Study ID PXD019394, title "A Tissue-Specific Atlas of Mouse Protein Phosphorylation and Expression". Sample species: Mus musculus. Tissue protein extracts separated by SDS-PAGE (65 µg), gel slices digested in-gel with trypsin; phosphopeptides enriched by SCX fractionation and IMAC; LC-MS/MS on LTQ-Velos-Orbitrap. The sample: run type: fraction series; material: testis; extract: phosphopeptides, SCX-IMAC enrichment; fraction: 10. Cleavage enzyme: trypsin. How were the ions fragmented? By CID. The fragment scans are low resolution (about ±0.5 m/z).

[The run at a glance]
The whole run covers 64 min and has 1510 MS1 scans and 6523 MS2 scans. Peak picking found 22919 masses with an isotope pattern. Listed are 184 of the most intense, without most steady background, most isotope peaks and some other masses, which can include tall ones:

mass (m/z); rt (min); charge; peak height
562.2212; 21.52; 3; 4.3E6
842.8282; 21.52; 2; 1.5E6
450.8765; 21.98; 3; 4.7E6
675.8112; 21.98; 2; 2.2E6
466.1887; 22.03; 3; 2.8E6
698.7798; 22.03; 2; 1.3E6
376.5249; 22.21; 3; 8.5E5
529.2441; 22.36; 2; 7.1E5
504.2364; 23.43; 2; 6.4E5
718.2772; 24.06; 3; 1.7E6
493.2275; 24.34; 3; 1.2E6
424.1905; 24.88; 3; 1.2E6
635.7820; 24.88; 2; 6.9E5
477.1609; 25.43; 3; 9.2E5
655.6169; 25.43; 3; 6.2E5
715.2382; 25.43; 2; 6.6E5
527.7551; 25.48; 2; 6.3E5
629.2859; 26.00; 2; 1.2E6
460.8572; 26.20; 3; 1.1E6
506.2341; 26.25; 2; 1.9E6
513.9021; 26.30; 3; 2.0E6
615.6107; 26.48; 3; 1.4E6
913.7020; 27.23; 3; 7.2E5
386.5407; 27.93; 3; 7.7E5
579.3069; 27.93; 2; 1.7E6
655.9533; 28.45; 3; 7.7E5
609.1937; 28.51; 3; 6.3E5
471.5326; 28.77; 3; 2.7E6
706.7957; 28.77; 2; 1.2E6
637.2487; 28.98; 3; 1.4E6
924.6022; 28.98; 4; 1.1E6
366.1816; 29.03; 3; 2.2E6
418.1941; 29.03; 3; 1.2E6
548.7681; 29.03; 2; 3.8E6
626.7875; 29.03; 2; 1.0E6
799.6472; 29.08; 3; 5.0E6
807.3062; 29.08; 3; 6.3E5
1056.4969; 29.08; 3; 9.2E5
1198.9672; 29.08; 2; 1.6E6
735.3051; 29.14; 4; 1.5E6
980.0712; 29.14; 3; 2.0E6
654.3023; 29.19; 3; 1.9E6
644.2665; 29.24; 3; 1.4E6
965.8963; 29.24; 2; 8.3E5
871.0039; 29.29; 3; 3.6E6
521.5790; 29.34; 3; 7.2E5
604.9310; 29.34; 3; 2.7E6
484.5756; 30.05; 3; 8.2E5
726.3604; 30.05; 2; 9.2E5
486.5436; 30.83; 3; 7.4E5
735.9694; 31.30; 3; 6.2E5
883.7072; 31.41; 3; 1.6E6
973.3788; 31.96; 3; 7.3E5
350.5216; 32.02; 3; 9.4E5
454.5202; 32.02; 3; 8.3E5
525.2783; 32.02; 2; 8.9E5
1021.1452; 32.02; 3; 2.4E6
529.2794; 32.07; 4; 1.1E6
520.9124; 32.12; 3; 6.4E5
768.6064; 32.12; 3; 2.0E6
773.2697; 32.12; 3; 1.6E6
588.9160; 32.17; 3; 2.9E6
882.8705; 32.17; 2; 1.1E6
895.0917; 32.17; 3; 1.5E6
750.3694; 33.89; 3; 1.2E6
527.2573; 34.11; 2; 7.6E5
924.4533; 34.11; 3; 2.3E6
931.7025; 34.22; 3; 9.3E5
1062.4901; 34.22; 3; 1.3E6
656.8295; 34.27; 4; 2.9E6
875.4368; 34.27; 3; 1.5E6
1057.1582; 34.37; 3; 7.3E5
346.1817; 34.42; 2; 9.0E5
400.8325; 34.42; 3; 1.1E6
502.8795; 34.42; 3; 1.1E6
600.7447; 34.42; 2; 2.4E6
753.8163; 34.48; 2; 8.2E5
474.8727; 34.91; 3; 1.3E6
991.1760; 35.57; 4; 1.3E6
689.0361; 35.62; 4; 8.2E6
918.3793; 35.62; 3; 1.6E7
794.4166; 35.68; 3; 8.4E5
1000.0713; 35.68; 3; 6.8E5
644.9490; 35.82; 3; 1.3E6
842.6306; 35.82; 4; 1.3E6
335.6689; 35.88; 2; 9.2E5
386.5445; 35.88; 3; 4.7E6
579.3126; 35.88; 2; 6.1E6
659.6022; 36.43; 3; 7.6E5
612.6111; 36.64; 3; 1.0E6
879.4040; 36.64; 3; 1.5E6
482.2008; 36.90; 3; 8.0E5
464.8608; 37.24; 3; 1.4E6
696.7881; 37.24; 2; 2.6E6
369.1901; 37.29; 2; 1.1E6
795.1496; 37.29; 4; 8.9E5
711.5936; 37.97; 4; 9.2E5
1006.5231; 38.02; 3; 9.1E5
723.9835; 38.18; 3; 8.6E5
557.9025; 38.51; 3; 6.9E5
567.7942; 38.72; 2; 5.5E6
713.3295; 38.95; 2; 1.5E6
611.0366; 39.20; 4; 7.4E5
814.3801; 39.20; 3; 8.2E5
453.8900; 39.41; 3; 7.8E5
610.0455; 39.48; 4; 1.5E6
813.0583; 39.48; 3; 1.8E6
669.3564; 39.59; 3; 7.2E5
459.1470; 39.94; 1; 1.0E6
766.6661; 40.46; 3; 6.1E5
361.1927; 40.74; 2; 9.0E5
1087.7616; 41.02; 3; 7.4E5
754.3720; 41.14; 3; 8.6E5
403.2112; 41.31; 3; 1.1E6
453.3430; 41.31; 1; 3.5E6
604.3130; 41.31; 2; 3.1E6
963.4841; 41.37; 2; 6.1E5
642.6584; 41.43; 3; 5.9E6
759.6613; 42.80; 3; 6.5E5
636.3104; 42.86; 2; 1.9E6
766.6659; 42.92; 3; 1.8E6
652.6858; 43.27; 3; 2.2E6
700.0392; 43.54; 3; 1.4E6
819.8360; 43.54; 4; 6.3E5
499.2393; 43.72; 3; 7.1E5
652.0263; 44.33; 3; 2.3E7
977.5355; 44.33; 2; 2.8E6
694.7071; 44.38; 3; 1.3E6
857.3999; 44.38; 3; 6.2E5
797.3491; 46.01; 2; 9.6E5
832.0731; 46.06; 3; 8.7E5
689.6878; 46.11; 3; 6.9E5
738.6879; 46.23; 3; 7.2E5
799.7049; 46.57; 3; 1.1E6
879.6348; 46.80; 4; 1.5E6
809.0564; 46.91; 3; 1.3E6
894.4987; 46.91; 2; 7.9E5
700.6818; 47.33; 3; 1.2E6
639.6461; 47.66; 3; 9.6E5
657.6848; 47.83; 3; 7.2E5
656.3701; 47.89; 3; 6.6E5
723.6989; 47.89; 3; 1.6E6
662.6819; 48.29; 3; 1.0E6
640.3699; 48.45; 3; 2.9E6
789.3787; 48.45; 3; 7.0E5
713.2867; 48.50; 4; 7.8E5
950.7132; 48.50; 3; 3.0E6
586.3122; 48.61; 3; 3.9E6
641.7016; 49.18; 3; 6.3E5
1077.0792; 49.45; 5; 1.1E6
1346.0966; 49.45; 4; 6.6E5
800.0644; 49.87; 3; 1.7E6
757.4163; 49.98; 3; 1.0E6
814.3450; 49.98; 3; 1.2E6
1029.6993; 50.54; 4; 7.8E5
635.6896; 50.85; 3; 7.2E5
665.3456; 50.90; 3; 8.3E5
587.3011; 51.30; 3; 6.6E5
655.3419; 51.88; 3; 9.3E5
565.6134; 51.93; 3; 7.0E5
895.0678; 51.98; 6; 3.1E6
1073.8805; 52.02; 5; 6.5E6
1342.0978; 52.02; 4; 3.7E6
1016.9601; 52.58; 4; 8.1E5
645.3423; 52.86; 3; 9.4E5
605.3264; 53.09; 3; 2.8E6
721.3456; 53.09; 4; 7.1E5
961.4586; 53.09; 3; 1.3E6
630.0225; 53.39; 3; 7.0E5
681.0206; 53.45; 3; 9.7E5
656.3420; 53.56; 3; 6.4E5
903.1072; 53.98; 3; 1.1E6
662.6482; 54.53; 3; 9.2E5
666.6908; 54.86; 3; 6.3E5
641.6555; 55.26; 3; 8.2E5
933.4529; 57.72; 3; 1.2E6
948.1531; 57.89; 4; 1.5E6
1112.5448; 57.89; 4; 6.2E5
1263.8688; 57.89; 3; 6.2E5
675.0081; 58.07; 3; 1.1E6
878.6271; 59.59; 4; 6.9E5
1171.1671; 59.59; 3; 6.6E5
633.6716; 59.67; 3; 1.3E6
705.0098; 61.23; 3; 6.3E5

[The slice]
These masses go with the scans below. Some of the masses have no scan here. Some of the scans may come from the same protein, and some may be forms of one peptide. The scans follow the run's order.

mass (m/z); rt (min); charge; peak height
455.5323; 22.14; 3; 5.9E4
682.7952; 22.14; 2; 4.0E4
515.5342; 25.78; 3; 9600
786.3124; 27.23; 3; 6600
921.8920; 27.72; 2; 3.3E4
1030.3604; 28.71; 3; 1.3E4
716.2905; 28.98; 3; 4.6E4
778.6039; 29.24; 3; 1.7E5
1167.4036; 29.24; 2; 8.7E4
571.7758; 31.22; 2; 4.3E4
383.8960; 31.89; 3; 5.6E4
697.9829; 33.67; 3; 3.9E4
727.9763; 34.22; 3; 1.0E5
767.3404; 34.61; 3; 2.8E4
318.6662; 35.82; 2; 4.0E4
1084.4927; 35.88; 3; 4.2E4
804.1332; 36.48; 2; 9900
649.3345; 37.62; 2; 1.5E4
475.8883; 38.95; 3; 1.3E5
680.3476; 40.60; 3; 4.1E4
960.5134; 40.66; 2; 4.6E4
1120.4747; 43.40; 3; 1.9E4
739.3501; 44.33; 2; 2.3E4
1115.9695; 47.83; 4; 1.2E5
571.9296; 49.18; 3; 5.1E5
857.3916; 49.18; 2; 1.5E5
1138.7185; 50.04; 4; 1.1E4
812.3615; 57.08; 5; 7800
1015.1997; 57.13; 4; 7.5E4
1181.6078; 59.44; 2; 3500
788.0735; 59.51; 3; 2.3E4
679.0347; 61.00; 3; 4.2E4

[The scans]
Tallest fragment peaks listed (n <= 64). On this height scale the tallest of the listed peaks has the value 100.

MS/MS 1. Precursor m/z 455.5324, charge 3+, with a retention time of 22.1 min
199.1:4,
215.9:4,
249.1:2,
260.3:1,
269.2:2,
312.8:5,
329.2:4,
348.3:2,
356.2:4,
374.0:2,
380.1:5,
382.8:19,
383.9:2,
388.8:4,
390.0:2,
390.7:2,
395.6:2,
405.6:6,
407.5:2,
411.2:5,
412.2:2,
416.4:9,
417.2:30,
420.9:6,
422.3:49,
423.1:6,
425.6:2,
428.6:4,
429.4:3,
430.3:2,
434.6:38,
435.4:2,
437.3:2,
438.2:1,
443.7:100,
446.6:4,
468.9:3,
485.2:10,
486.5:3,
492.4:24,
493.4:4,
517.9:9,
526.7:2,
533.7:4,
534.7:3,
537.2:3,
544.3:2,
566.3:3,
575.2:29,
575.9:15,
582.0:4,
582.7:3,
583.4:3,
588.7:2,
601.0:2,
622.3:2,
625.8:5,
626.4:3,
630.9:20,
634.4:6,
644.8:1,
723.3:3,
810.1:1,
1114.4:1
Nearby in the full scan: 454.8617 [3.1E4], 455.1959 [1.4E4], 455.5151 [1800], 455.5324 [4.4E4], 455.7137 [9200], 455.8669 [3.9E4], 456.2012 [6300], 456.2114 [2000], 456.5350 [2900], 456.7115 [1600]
Labelled peaks:
mz,ion
485.2,y4
723.3,y6 +AS[Phospho]
517.9,y9++ +SHS
575.2,y10++ +D
625.8,y11++ +T
468.9,y9-H3PO4++
199.1,b2-NH3
537.2,b5-H2O
Top candidate: NTDSHSAS[Phospho]PQLK
Match probability: 90%
Next best: NTDSHS[Phospho]ASPQLK (5%)

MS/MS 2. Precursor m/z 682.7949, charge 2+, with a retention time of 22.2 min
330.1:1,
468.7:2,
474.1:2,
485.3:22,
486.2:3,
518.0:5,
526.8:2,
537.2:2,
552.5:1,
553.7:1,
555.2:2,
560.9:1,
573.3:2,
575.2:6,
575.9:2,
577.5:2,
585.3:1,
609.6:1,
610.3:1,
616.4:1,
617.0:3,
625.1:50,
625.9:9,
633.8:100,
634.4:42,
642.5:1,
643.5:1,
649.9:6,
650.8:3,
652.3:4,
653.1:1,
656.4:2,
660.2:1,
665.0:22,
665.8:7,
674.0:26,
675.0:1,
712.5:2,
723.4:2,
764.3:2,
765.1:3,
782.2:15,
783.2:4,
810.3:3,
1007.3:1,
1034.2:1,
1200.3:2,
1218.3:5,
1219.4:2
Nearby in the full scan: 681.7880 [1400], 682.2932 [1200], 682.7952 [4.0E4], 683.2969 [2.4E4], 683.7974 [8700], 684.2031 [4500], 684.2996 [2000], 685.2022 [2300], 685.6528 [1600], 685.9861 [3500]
Labelled peaks:
mz,ion
485.3,y4
652.3,y5 +S[Phospho]
810.3,y7 +SA
575.2,y10++ +DSH
555.2,b5
468.7,y9-H3PO4++
782.2,b8-H3PO4
1007.3,b10-H3PO4
633.8,prec-H3PO4++
674.0,prec-H2O++
486.2,y4 13C
653.1,y5 13C
783.2,b8-H3PO4 13C
Top candidate: NTDSHSAS[Phospho]PQLK
Match probability: 98%

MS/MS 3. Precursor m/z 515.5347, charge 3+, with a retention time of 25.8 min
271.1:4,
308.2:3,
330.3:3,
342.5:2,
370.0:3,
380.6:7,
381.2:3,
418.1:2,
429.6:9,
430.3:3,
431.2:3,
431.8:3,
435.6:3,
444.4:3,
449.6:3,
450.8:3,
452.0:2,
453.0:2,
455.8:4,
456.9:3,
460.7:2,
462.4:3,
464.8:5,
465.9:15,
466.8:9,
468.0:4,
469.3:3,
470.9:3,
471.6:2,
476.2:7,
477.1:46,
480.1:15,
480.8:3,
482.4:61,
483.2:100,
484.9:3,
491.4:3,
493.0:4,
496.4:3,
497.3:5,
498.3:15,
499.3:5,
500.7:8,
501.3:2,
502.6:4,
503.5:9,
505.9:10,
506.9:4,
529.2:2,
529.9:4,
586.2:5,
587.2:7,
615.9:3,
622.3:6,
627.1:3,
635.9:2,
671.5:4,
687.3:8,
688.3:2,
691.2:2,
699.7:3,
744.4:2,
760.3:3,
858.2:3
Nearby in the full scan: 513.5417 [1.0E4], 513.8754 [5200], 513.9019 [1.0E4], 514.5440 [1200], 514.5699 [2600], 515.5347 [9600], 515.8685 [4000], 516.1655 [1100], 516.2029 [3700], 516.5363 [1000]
Labelled peaks:
mz,ion
858.2,y8
429.6,y8++
480.1,y9++ +T
586.2,b5
687.3,b6 +T
760.3,y8-H3PO4
464.8,b9-H3PO4++
622.3,b12-H3PO4++
483.2,prec-H3PO4+++
688.3,b6 13C
Top candidate: GHYEVTGS[Phospho]DDEAGK
Match probability: 99%

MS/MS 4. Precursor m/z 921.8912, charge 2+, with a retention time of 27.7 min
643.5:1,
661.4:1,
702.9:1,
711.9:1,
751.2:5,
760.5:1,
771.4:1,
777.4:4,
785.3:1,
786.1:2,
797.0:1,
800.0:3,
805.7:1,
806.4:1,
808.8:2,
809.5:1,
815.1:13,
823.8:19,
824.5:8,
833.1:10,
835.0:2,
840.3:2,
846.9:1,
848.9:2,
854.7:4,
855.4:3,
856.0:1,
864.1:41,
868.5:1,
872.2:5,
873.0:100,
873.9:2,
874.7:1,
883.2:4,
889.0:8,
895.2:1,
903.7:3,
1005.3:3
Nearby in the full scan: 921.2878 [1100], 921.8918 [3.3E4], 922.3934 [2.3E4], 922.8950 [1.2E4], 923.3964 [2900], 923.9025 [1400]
Labelled peaks:
mz,ion
835.0,y14++
800.0,b15-H3PO4++
873.0,prec-H3PO4++
Top candidate: SSS[Phospho]SES[Phospho]LSEKGSELKK
Match probability: 15%
Next best: SSS[Phospho]SESLS[Phospho]EKGSELKK (10%); SSS[Phospho]SESLSEKGS[Phospho]ELKK (10%); S[Phospho]SSSES[Phospho]LSEKGSELKK (10%)

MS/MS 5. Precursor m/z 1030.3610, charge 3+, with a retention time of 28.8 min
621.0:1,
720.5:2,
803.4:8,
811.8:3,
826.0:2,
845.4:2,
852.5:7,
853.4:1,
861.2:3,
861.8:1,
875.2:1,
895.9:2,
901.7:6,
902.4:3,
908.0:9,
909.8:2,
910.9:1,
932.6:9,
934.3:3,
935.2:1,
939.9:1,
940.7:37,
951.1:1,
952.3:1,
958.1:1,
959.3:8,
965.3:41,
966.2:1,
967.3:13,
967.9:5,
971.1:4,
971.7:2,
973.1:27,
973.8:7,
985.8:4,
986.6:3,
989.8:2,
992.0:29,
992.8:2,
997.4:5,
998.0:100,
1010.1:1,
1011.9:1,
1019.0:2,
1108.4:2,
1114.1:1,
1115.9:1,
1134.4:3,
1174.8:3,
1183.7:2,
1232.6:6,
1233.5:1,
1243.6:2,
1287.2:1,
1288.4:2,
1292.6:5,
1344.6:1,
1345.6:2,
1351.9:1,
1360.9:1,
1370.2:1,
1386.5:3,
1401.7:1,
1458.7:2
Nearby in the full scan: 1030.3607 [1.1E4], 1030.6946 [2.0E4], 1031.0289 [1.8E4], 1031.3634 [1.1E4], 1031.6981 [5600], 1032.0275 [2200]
Labelled peaks:
mz,ion
909.8,y14++
1232.6,y19++
973.1,y24+++
1386.5,b13
1292.6,b22++
965.3,y8-NH3
803.4,y13-H3PO4++
959.3,y15-NH3++
908.0,y23-H3PO4+++
811.8,b15-H3PO4++
1243.6,b22-H3PO4++
967.3,y15++ or y24-H2O+++
998.0,prec-H3PO4+++
966.2,y8-NH3 13C
Top candidate: TAPNGGQPHS[Phospho]EDDS[Phospho]S[Phospho]EEEHSHDSMIR
Match probability: 55%
Next best: TAPNGGQPHS[Phospho]EDDSS[Phospho]EEEHS[Phospho]HDSMIR (10%); TAPNGGQPHS[Phospho]EDDS[Phospho]SEEEHS[Phospho]HDSMIR (10%)

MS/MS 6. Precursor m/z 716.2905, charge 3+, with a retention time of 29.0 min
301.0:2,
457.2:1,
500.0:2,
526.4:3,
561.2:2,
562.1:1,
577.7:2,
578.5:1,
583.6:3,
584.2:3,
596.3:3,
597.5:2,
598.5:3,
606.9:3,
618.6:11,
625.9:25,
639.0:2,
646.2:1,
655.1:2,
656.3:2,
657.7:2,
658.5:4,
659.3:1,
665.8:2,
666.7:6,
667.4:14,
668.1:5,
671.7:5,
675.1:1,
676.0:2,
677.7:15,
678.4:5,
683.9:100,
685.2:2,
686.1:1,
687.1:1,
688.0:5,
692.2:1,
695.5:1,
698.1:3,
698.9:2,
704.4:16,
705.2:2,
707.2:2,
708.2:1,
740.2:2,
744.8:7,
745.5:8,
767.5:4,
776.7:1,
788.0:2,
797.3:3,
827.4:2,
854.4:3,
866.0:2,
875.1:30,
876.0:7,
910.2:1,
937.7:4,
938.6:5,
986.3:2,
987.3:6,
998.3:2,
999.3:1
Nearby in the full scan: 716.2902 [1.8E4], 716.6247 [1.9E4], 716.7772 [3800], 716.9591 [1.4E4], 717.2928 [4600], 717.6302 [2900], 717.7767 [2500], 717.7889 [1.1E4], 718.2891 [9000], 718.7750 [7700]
Labelled peaks:
mz,ion
596.3,y6
998.3,y12
500.0,y12++
986.3,b10
704.4,b15++
526.4,b11-H3PO4++
598.5,b13-H3PO4++
866.0,b20-H3PO4++
683.9,prec-H3PO4+++
597.5,y6 13C
999.3,y12 13C
Top candidate: RSSGS[Phospho]PYGGGYGSGGGSGGYGSR
Match probability: 50%
Next best: RSS[Phospho]GSPYGGGYGSGGGSGGYGSR (10%); RS[Phospho]SGSPYGGGYGSGGGSGGYGSR (10%)

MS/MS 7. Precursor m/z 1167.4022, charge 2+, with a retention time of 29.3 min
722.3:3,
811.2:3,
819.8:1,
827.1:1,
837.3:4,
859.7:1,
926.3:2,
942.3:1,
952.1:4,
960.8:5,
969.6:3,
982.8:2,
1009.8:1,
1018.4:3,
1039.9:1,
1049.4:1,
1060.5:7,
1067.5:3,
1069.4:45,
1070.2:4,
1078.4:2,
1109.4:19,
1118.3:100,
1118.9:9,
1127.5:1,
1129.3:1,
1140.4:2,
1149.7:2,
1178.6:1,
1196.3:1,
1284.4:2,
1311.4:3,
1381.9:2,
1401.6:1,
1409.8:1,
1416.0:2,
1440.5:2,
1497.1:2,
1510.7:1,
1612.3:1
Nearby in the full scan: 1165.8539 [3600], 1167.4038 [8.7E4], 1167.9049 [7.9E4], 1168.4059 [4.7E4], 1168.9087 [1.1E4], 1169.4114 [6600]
Labelled peaks:
mz,ion
722.3,y5
837.3,y6 +D
1311.4,y10
1497.1,b12
960.8,y15-H3PO4++
1018.4,y16-H3PO4++
1118.3,prec-H3PO4++
Top candidate: SLDS[Phospho]DES[Phospho]EDEDDDYQQKR
Match probability: 95%

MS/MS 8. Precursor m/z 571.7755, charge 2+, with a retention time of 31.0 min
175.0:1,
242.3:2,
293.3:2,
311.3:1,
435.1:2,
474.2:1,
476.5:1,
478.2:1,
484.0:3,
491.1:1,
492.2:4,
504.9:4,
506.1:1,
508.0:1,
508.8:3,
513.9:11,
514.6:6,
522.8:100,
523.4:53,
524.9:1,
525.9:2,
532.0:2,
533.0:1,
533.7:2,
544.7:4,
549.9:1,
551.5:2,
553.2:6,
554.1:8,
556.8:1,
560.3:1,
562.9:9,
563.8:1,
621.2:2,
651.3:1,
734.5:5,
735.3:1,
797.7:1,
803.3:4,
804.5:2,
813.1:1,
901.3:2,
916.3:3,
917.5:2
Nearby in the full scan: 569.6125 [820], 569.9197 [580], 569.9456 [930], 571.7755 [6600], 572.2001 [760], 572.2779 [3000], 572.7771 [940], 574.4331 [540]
Labelled peaks:
mz,ion
492.2,y4
734.5,y6 +LE
242.3,b2 +KL
803.3,y7-H3PO4
916.3,y8-H3PO4
311.3,b3-H3PO4
553.2,b5-H3PO4
522.8,prec-H3PO4++
562.9,prec-H2O++
735.3,y6 13C
804.5,y7-H3PO4 13C
917.5,y8-H3PO4 13C
Top candidate: KLS[Phospho]LESTER
Match probability: 99%

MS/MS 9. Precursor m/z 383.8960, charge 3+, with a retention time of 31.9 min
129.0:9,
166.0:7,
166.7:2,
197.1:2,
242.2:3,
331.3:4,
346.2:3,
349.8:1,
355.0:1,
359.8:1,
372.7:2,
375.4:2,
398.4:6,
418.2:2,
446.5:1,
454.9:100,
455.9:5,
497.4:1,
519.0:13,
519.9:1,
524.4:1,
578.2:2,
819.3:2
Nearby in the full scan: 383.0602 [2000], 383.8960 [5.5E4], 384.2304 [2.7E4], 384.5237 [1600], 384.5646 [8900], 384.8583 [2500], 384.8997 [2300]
Labelled peaks:
mz,ion
331.3,y2 +RR
166.0,y2++
398.4,y6++
454.9,y7++ +I
519.0,y8++ +K
242.2,b2 +IK
819.3,b7
Top candidate: IKISVYDRR
Match probability: 99%

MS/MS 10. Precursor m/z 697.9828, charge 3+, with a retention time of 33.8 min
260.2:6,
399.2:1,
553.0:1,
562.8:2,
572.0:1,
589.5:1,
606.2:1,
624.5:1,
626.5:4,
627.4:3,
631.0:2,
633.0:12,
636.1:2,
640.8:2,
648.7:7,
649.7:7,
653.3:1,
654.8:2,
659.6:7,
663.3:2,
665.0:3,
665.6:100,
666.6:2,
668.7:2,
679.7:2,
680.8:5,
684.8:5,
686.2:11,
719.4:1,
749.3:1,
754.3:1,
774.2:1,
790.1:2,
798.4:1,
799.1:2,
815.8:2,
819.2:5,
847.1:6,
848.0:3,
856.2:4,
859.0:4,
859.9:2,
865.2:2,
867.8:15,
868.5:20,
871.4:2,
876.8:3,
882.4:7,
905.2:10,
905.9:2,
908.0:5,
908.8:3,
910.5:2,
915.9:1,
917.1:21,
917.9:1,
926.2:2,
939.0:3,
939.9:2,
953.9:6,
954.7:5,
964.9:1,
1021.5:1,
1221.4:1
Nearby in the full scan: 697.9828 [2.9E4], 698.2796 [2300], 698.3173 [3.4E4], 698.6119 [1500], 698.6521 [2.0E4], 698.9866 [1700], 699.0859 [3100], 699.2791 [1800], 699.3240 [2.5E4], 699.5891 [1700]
Labelled peaks:
mz,ion
260.2,y2 +LK
871.4,y8
684.8,y13++
953.9,y19++
917.1,b19++
686.2,y7-H3PO4
905.2,y19-H3PO4++
626.5,b8-H3PO4
867.8,b19-H3PO4++
908.0,b19-H2O++
665.6,prec-H3PO4+++
Top candidate: GKGGVTGS[Phospho]PEASISGS[Phospho]KGDLK
Match probability: 70%
Next best: GKGGVTGS[Phospho]PEASIS[Phospho]GSKGDLK (15%); GKGGVT[Phospho]GSPEASISGS[Phospho]KGDLK (5%)

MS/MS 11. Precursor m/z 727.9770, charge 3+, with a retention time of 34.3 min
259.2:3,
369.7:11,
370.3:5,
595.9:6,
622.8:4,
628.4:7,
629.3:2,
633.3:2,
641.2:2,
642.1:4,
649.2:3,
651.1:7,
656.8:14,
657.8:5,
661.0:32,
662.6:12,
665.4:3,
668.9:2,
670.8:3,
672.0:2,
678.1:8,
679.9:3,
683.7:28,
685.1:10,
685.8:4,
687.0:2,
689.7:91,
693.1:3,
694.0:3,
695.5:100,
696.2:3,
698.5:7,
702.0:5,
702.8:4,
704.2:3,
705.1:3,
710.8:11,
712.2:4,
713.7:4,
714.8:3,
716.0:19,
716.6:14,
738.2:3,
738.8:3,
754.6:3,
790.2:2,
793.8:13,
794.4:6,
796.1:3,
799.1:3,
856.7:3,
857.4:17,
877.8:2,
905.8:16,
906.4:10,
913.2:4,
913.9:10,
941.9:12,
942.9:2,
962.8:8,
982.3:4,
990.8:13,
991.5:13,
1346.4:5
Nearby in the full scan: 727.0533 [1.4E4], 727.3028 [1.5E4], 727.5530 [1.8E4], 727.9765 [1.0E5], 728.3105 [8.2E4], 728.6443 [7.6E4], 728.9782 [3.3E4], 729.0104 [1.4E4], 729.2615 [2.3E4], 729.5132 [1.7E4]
Labelled peaks:
mz,ion
369.7,y7++
633.3,y11++
702.0,y12++ +H
793.8,y14++ +PS
905.8,y16++ +GS[Phospho]
962.8,y17++ +L
990.8,y18++ +G
661.0,y18+++
259.2,b3 +NSG
857.4,y16-H3PO4++
913.9,y17-H3PO4++
941.9,y18-H3PO4++
1346.4,b13-H3PO4
695.5,prec-H3PO4+++
Top candidate: NSGLGS[Phospho]PSHLC[Carbamidomethyl]S[Phospho]SPPGPSRK
Match probability: 70%
Next best: NSGLGS[Phospho]PSHLC[Carbamidomethyl]SS[Phospho]PPGPSRK (25%)

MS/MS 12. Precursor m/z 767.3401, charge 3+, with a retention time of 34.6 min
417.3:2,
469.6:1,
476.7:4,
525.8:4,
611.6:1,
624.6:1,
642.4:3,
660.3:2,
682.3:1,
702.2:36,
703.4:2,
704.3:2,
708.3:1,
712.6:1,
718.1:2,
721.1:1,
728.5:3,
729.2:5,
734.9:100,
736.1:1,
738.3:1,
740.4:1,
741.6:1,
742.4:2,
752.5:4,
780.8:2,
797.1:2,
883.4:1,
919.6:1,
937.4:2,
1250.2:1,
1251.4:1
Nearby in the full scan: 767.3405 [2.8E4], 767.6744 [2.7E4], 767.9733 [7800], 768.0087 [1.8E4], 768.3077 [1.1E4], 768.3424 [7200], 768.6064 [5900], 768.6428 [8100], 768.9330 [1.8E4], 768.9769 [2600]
Labelled peaks:
mz,ion
642.4,y6
937.4,y9 +GAS[Phospho]
525.8,y10++ +I
752.5,y15++
476.7,y10-H3PO4++
702.2,b14-H2O++ or b14-NH3++
734.9,prec-H3PO4+++
Top candidate: S[Phospho]AASREDLAGPDIGAS[Phospho]PQGGRK
Match probability: 55%
Next best: SAAS[Phospho]REDLAGPDIGAS[Phospho]PQGGRK (35%)

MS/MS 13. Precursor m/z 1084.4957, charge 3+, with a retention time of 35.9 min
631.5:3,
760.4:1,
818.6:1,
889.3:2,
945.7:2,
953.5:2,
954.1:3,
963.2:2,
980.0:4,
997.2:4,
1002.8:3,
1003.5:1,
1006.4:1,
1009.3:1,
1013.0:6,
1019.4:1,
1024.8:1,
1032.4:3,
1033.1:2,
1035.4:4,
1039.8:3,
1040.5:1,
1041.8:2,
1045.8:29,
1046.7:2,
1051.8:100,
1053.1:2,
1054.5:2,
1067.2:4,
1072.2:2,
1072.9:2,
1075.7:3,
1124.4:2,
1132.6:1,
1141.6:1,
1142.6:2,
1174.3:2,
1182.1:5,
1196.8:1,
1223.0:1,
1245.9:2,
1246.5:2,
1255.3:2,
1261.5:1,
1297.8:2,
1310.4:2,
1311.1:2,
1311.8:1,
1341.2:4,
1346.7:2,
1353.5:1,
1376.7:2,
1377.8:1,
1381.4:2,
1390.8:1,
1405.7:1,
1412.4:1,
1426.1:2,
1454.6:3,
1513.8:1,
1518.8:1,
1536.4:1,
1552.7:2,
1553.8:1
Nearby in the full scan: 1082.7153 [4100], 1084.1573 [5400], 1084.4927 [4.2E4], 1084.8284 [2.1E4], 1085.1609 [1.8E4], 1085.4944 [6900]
Labelled peaks:
mz,ion
889.3,y8
953.5,y17-H3PO4++
1032.4,y19-H3PO4++
1174.3,y22-H3PO4++
1341.2,y25-H3PO4++
1376.7,y26-H3PO4++
980.0,y28-H3PO4+++
1454.6,b28-H3PO4++
1045.8,y18++ or b20++
1051.8,prec-H3PO4+++
Top candidate: SQGQASSC[Carbamidomethyl]VALASPRPPS[Phospho]QTRDEEPC[Carbamidomethyl]AGVK picked at isotope +1
Match probability: 60%
Next best: SQGQASSC[Carbamidomethyl]VALASPRPPSQT[Phospho]RDEEPC[Carbamidomethyl]AGVK picked at isotope +1 (20%); SQGQASSC[Carbamidomethyl]VALAS[Phospho]PRPPSQTRDEEPC[Carbamidomethyl]AGVK picked at isotope +1 (10%); SQGQ[Deamidated]ASSC[Carbamidomethyl]VALASPRPPS[Phospho]QTRDEEPC[Carbamidomethyl]AGVK (5%)

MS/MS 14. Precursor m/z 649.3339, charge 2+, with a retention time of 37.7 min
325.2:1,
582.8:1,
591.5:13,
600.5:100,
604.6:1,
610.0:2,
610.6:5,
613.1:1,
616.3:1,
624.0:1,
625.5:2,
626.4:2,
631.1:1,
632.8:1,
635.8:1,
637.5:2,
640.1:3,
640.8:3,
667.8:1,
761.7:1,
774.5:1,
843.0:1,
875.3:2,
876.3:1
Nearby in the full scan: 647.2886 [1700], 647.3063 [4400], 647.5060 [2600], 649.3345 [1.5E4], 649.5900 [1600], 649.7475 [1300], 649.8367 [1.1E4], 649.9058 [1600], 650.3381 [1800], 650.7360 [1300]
Labelled peaks:
mz,ion
325.2,b3-H3PO4
610.6,b6-H3PO4
600.5,prec-H3PO4++
Top candidate: RVS[Phospho]TLANTLSR
Match probability: 85%
Next best: RVST[Phospho]LANTLSR (5%)

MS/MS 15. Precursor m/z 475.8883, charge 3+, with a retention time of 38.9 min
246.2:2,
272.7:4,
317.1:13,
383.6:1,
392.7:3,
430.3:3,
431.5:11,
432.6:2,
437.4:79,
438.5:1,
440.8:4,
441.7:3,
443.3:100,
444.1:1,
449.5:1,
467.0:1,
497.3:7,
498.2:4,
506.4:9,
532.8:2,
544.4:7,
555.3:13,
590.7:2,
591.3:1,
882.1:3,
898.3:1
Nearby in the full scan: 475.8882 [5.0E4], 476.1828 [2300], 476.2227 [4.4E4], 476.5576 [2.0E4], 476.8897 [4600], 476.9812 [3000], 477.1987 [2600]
Labelled peaks:
mz,ion
246.2,y2 +AR
317.1,y3 +A
430.3,y4 +L
544.4,y5 +N
272.7,y5++
431.5,y8++ +STE
555.3,b9++
590.7,b10++ +A
392.7,b7-H3PO4++
898.3,b8-H3PO4
506.4,b9-H3PO4++ or y9-NH3++
443.3,prec-H3PO4+++
Top candidate: HLFS[Phospho]STENLAAR
Match probability: 45%
Next best: HLFSS[Phospho]TENLAAR (35%); HLFSST[Phospho]ENLAAR (5%)

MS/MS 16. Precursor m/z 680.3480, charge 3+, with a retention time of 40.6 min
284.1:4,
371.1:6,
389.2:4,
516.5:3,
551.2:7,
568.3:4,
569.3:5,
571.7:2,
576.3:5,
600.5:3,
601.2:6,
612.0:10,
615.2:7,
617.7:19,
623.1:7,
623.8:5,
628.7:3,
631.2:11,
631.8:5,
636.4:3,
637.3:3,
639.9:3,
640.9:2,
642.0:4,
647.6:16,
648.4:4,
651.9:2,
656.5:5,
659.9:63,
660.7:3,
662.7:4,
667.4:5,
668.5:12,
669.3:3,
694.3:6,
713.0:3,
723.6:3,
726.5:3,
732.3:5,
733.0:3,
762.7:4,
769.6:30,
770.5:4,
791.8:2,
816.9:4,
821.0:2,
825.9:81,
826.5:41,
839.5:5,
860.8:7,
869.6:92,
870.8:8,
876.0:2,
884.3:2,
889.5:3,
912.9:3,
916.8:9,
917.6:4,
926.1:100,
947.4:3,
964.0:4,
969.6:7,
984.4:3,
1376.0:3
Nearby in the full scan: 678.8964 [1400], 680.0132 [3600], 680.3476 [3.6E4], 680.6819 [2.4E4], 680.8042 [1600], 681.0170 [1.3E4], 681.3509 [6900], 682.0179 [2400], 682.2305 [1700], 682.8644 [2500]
Labelled peaks:
mz,ion
576.3,y5
669.3,y12++
713.0,y13++ +S
825.9,y15++ +PE
869.6,y16++ +S
926.1,y17++ +L
617.7,y17+++
969.6,y18++ +S
389.2,b4
615.2,b6 +PE
647.6,b12++
732.3,b14++ +GI
916.8,y17-H2O++
284.1,b3-H2O
612.0,y17-H2O+++ or y17-NH3+++
Top candidate: TSLSPESHPIEDGITLSQK
Match probability: 99%

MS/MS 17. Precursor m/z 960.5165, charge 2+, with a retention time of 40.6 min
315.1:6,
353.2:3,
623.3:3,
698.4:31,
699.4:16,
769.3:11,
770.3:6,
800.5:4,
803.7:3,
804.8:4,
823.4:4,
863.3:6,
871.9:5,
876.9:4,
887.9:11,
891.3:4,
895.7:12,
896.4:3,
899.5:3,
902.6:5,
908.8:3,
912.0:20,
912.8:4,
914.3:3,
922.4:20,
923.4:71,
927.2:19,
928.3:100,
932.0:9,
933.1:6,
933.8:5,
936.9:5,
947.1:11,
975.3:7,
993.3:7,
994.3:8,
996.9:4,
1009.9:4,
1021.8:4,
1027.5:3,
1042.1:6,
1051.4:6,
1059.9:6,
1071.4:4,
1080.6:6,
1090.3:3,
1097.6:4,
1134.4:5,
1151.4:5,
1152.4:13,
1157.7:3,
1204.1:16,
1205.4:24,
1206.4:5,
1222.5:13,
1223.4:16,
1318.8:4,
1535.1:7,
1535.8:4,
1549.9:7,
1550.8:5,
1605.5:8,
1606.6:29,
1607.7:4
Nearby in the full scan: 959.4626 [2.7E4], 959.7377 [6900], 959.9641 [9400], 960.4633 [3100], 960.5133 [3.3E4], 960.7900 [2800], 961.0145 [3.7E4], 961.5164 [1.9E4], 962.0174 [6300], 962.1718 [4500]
Labelled peaks: none
Top candidate: no confident match

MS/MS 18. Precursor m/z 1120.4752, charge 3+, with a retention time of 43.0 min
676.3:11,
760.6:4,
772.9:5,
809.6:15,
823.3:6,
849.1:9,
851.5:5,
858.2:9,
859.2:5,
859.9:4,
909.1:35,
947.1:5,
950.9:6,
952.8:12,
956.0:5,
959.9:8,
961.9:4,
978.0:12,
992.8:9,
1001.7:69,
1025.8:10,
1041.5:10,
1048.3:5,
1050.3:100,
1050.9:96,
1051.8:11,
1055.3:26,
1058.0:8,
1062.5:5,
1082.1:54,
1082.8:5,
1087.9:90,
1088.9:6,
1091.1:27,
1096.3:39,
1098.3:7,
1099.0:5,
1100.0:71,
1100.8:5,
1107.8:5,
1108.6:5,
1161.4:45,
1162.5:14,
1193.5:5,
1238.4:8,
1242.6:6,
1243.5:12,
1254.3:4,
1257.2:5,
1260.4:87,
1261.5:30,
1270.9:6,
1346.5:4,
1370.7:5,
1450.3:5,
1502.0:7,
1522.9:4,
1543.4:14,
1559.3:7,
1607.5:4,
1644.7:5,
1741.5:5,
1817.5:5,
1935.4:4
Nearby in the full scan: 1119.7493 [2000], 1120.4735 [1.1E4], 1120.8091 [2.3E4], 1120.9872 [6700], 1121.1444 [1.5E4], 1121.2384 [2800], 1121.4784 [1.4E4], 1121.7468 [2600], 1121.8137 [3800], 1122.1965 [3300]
Labelled peaks:
mz,ion
858.2,y14++
909.1,y15++ +T
1050.3,y18++ +PSV
1100.0,y19++ +V
1270.9,y23++
1559.3,y29++
1048.3,b11
1161.4,b12 +I
1260.4,b13 +V
1543.4,b16 +PSV
1644.7,b17 +T
1741.5,b18 +P
1254.3,y11-H3PO4
760.6,y13-H3PO4++
859.9,y15-H3PO4++
1817.5,y16-H3PO4
952.8,y17-H3PO4++
992.8,y17-H2O++
1041.5,y18-H2O++
1242.6,b13-H2O
1243.5,b13-NH3
1096.3,b22-H2O++
809.6,y13++ or y14-H3PO4++
1001.7,y17++ or y28+++
1091.1,y19-H2O++ or y19-NH3++
1087.9,prec-H3PO4+++
1162.5,b12 13C
1261.5,b13 13C
Top candidate: NKDSASDTASAIVPSVTPS[Phospho]VDSDDESFS[Phospho]KDK
Match probability: 20%
Next best: NKDSASDTASAIVPSVTPS[Phospho]VDSDDES[Phospho]FSKDK (15%); NKDSASDTASAIVPSVTPS[Phospho]VDS[Phospho]DDESFSKDK (15%); NKDSASDTASAIVPSVTPSVDSDDES[Phospho]FS[Phospho]KDK (10%)

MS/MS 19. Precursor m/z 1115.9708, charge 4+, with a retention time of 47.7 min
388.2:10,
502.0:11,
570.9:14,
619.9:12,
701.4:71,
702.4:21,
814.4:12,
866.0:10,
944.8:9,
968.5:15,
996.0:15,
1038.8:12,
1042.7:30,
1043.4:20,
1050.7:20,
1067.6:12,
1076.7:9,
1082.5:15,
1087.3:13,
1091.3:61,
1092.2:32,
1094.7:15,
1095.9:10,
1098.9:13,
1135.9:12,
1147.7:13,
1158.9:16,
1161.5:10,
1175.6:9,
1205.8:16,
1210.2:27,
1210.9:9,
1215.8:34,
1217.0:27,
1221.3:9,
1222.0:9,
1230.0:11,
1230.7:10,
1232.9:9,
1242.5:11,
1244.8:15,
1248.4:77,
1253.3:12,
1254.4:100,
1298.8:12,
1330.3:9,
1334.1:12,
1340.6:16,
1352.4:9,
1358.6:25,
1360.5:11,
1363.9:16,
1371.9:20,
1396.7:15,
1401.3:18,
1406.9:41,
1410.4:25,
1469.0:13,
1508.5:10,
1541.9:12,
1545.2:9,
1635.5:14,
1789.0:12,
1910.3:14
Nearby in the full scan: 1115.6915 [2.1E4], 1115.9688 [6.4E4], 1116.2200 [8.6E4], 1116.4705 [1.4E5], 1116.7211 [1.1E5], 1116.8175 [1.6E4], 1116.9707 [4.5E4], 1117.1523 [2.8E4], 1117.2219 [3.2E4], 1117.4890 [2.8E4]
Labelled peaks: none
Top candidate: none found

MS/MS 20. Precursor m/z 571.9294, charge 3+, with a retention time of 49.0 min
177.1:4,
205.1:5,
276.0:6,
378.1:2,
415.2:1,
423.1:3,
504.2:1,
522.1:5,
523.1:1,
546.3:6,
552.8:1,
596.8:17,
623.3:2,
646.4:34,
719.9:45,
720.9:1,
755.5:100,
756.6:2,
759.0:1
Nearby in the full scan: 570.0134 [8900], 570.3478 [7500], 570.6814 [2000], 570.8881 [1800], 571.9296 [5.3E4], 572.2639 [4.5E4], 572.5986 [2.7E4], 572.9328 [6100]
Labelled peaks:
mz,ion
546.3,y9++
596.8,y10++ +T
646.4,y11++ +V
719.9,y12++ +F
755.5,y13++ +A
205.1,b2 +GF
276.0,b3 +A
423.1,b4 +F
522.1,b5 +V
177.1,a2
523.1,b5 13C
Top candidate: GFAFVTFDDHDTVDK
Match probability: 90%

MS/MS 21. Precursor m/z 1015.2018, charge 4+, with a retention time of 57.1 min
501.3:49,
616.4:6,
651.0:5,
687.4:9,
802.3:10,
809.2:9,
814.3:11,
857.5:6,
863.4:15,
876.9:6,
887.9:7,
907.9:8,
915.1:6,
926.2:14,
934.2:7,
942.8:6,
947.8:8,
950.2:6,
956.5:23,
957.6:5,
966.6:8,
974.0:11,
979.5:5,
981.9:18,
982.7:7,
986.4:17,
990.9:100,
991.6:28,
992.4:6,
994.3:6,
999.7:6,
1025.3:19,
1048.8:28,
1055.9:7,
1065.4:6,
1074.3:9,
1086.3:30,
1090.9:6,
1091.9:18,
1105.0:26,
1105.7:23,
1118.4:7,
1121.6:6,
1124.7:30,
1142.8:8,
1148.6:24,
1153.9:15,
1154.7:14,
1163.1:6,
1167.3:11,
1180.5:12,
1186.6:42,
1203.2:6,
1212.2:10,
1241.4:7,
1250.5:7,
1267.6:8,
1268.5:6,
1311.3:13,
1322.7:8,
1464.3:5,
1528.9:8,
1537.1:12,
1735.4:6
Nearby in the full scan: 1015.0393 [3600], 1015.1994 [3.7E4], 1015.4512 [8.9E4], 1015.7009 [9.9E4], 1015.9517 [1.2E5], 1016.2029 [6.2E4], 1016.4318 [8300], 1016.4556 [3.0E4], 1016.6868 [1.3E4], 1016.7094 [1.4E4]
Labelled peaks:
mz,ion
501.3,y5
616.4,y6 +D
687.4,y7 +A
986.4,y10 +ALD
981.9,y18++
1074.3,y20++ +AL
1167.3,y21++ +W
857.5,b7
863.4,b14++
956.5,b15++ +W
1105.0,b18++ +ALL
1154.7,b19++ +V
1212.2,b20++ +D
1537.1,b25++
1086.3,b27+++ +AL
1124.7,b28+++ +D
1186.6,b30+++ +AD
1025.3,y20-H3PO4++
1118.4,y21-H3PO4++
1250.5,b10-H2O
814.3,b14-H3PO4++
942.8,b16-H3PO4++
999.7,b17-H3PO4++
1055.9,b18-H3PO4++
1105.7,b19-H3PO4++
1163.1,b20-H3PO4++
1311.3,b22-H3PO4++
802.3,y8 or y22+++
1048.8,b17++ or b26+++
990.9,prec-H3PO4++++
Top candidate: VC[Carbamidomethyl]GHC[Carbamidomethyl]QDS[Phospho]PFKEEAWALLVDES[Phospho]PQKALDADPGSLK
Match probability: 99%

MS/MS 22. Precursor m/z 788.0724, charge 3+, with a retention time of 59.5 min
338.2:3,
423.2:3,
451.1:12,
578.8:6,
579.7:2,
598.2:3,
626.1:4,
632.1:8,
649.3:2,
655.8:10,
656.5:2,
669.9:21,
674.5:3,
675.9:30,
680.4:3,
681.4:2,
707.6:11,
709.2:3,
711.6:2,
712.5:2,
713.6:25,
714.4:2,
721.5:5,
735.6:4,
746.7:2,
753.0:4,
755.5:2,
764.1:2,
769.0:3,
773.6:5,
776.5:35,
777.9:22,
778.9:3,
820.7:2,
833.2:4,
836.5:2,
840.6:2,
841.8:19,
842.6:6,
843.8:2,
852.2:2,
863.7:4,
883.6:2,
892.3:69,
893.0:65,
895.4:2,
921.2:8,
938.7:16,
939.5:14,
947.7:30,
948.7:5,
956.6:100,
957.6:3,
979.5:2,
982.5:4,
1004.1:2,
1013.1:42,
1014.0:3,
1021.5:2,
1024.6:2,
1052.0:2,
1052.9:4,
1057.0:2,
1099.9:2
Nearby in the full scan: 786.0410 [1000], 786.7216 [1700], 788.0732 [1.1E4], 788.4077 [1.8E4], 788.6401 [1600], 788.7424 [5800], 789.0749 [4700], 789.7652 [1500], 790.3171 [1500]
Labelled peaks:
mz,ion
655.8,y11++
721.5,y12++ +M
777.9,y13++ +L
841.8,y14++ +Q
892.3,y15++ +T
956.6,y16++ +Q
1013.1,y17++ +L
675.9,y17+++
713.6,y18+++ +L
338.2,b3 +[Gln->pyro-Glu]-QLL
451.1,b4 +L
680.4,b6 +QT
947.7,y16-H2O++
632.1,y16-H2O+++
669.9,y17-H2O+++
707.6,y18-H2O+++
Top candidate: [Gln->pyro-Glu]-QLLLQTQLMDQLQHEEVQGK
Match probability: 90%

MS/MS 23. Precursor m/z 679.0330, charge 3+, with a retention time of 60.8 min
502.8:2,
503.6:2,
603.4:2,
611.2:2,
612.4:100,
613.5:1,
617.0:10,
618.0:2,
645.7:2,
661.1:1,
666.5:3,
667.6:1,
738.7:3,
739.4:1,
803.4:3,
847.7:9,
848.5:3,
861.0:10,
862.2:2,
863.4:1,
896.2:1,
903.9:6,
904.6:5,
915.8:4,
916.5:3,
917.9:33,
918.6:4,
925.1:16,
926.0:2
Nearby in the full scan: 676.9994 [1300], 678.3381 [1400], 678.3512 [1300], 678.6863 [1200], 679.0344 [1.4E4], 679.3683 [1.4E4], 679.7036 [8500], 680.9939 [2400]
Labelled peaks:
mz,ion
916.5,y8
917.9,y16++
502.8,b9++
Top candidate: LSPISVLFFDNSDNVVLR
Match probability: 60%

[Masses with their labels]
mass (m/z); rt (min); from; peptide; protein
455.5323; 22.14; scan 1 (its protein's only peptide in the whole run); NTDSHSAS[Phospho]PQLK (site uncertain); Topbp1 (rests on one peptide)
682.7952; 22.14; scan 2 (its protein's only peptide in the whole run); NTDSHSAS[Phospho]PQLK; Topbp1 (rests on one peptide)
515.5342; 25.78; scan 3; GHYEVTGS[Phospho]DDEAGK; Ahnak
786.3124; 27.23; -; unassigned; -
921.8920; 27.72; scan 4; SSS[Phospho]SES[Phospho]LSEKGSELKK (only a guess); Ralgps2, if the peptide is right
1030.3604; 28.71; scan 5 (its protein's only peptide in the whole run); TAPNGGQPHS[Phospho]EDDS[Phospho]S[Phospho]EEEHSHDSMIR (uncertain); Rcor2, if the peptide is right (rests on one peptide)
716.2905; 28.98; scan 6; RSSGS[Phospho]PYGGGYGSGGGSGGYGSR (uncertain); Hnrnpa3, if the peptide is right
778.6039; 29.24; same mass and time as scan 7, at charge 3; SLDS[Phospho]DES[Phospho]EDEDDDYQQKR; Pdap1
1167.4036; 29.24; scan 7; SLDS[Phospho]DES[Phospho]EDEDDDYQQKR; Pdap1
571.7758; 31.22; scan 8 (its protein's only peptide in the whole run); KLS[Phospho]LESTER; L3mbtl4 (rests on one peptide)
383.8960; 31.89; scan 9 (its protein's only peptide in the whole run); IKISVYDRR; Tm9sf5 (rests on one peptide)
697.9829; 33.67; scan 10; GKGGVTGS[Phospho]PEASISGS[Phospho]KGDLK (site uncertain); Ahnak
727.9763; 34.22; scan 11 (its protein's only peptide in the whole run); NSGLGS[Phospho]PSHLC[Carbamidomethyl]S[Phospho]SPPGPSRK (site uncertain); Unk (rests on one peptide)
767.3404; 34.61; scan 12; S[Phospho]AASREDLAGPDIGAS[Phospho]PQGGRK (site uncertain); Ralgps2
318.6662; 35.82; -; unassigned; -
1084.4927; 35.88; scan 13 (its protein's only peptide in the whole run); SQGQASSC[Carbamidomethyl]VALASPRPPS[Phospho]QTRDEEPC[Carbamidomethyl]AGVK picked at isotope +1 (modification uncertain); Pwwp3a (rests on one peptide)
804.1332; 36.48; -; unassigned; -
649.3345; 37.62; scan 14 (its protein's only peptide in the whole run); RVS[Phospho]TLANTLSR (site uncertain); Plin1 (or a close relative) (rests on one peptide)
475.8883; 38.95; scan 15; HLFS[Phospho]STENLAAR (site uncertain); Rab11fip1
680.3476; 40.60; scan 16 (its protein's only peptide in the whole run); TSLSPESHPIEDGITLSQK; Pwwp3a (rests on one peptide)
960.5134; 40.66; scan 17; unassigned; -
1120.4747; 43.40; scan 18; NKDSASDTASAIVPSVTPS[Phospho]VDSDDESFS[Phospho]KDK (only a guess); Rab11fip1, if the peptide is right
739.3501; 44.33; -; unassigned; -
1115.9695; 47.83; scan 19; unassigned; -
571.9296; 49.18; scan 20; GFAFVTFDDHDTVDK; Hnrnpa3
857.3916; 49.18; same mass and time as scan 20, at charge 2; GFAFVTFDDHDTVDK; Hnrnpa3
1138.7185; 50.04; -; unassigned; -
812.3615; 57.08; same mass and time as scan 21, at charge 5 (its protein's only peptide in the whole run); VC[Carbamidomethyl]GHC[Carbamidomethyl]QDS[Phospho]PFKEEAWALLVDES[Phospho]PQKALDADPGSLK; Uncharacterized protein C3orf62 homolog (Q9D9C7) (rests on one peptide)
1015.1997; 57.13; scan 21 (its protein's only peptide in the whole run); VC[Carbamidomethyl]GHC[Carbamidomethyl]QDS[Phospho]PFKEEAWALLVDES[Phospho]PQKALDADPGSLK; Uncharacterized protein C3orf62 homolog (Q9D9C7) (rests on one peptide)
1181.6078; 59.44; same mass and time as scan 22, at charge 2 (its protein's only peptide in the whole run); [Gln->pyro-Glu]-QLLLQTQLMDQLQHEEVQGK; Golga2 (rests on one peptide)
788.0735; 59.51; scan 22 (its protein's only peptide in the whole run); [Gln->pyro-Glu]-QLLLQTQLMDQLQHEEVQGK; Golga2 (rests on one peptide)
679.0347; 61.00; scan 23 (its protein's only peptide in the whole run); LSPISVLFFDNSDNVVLR (uncertain); Gdf1, if the peptide is right (rests on one peptide)

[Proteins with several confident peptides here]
- Scans 3 and 10: 2 peptides of AHNAK nucleoprotein (Ahnak, E9Q616). These scans cover residues 5497-5517 and 5600-5613 of its 5656 residues.
- Scans 13 and 16: 2 peptides of PWWP domain-containing DNA repair factor 3A (Pwwp3a, Q6DID5). These scans cover residues 102-120 and 239-268 of its 682 residues.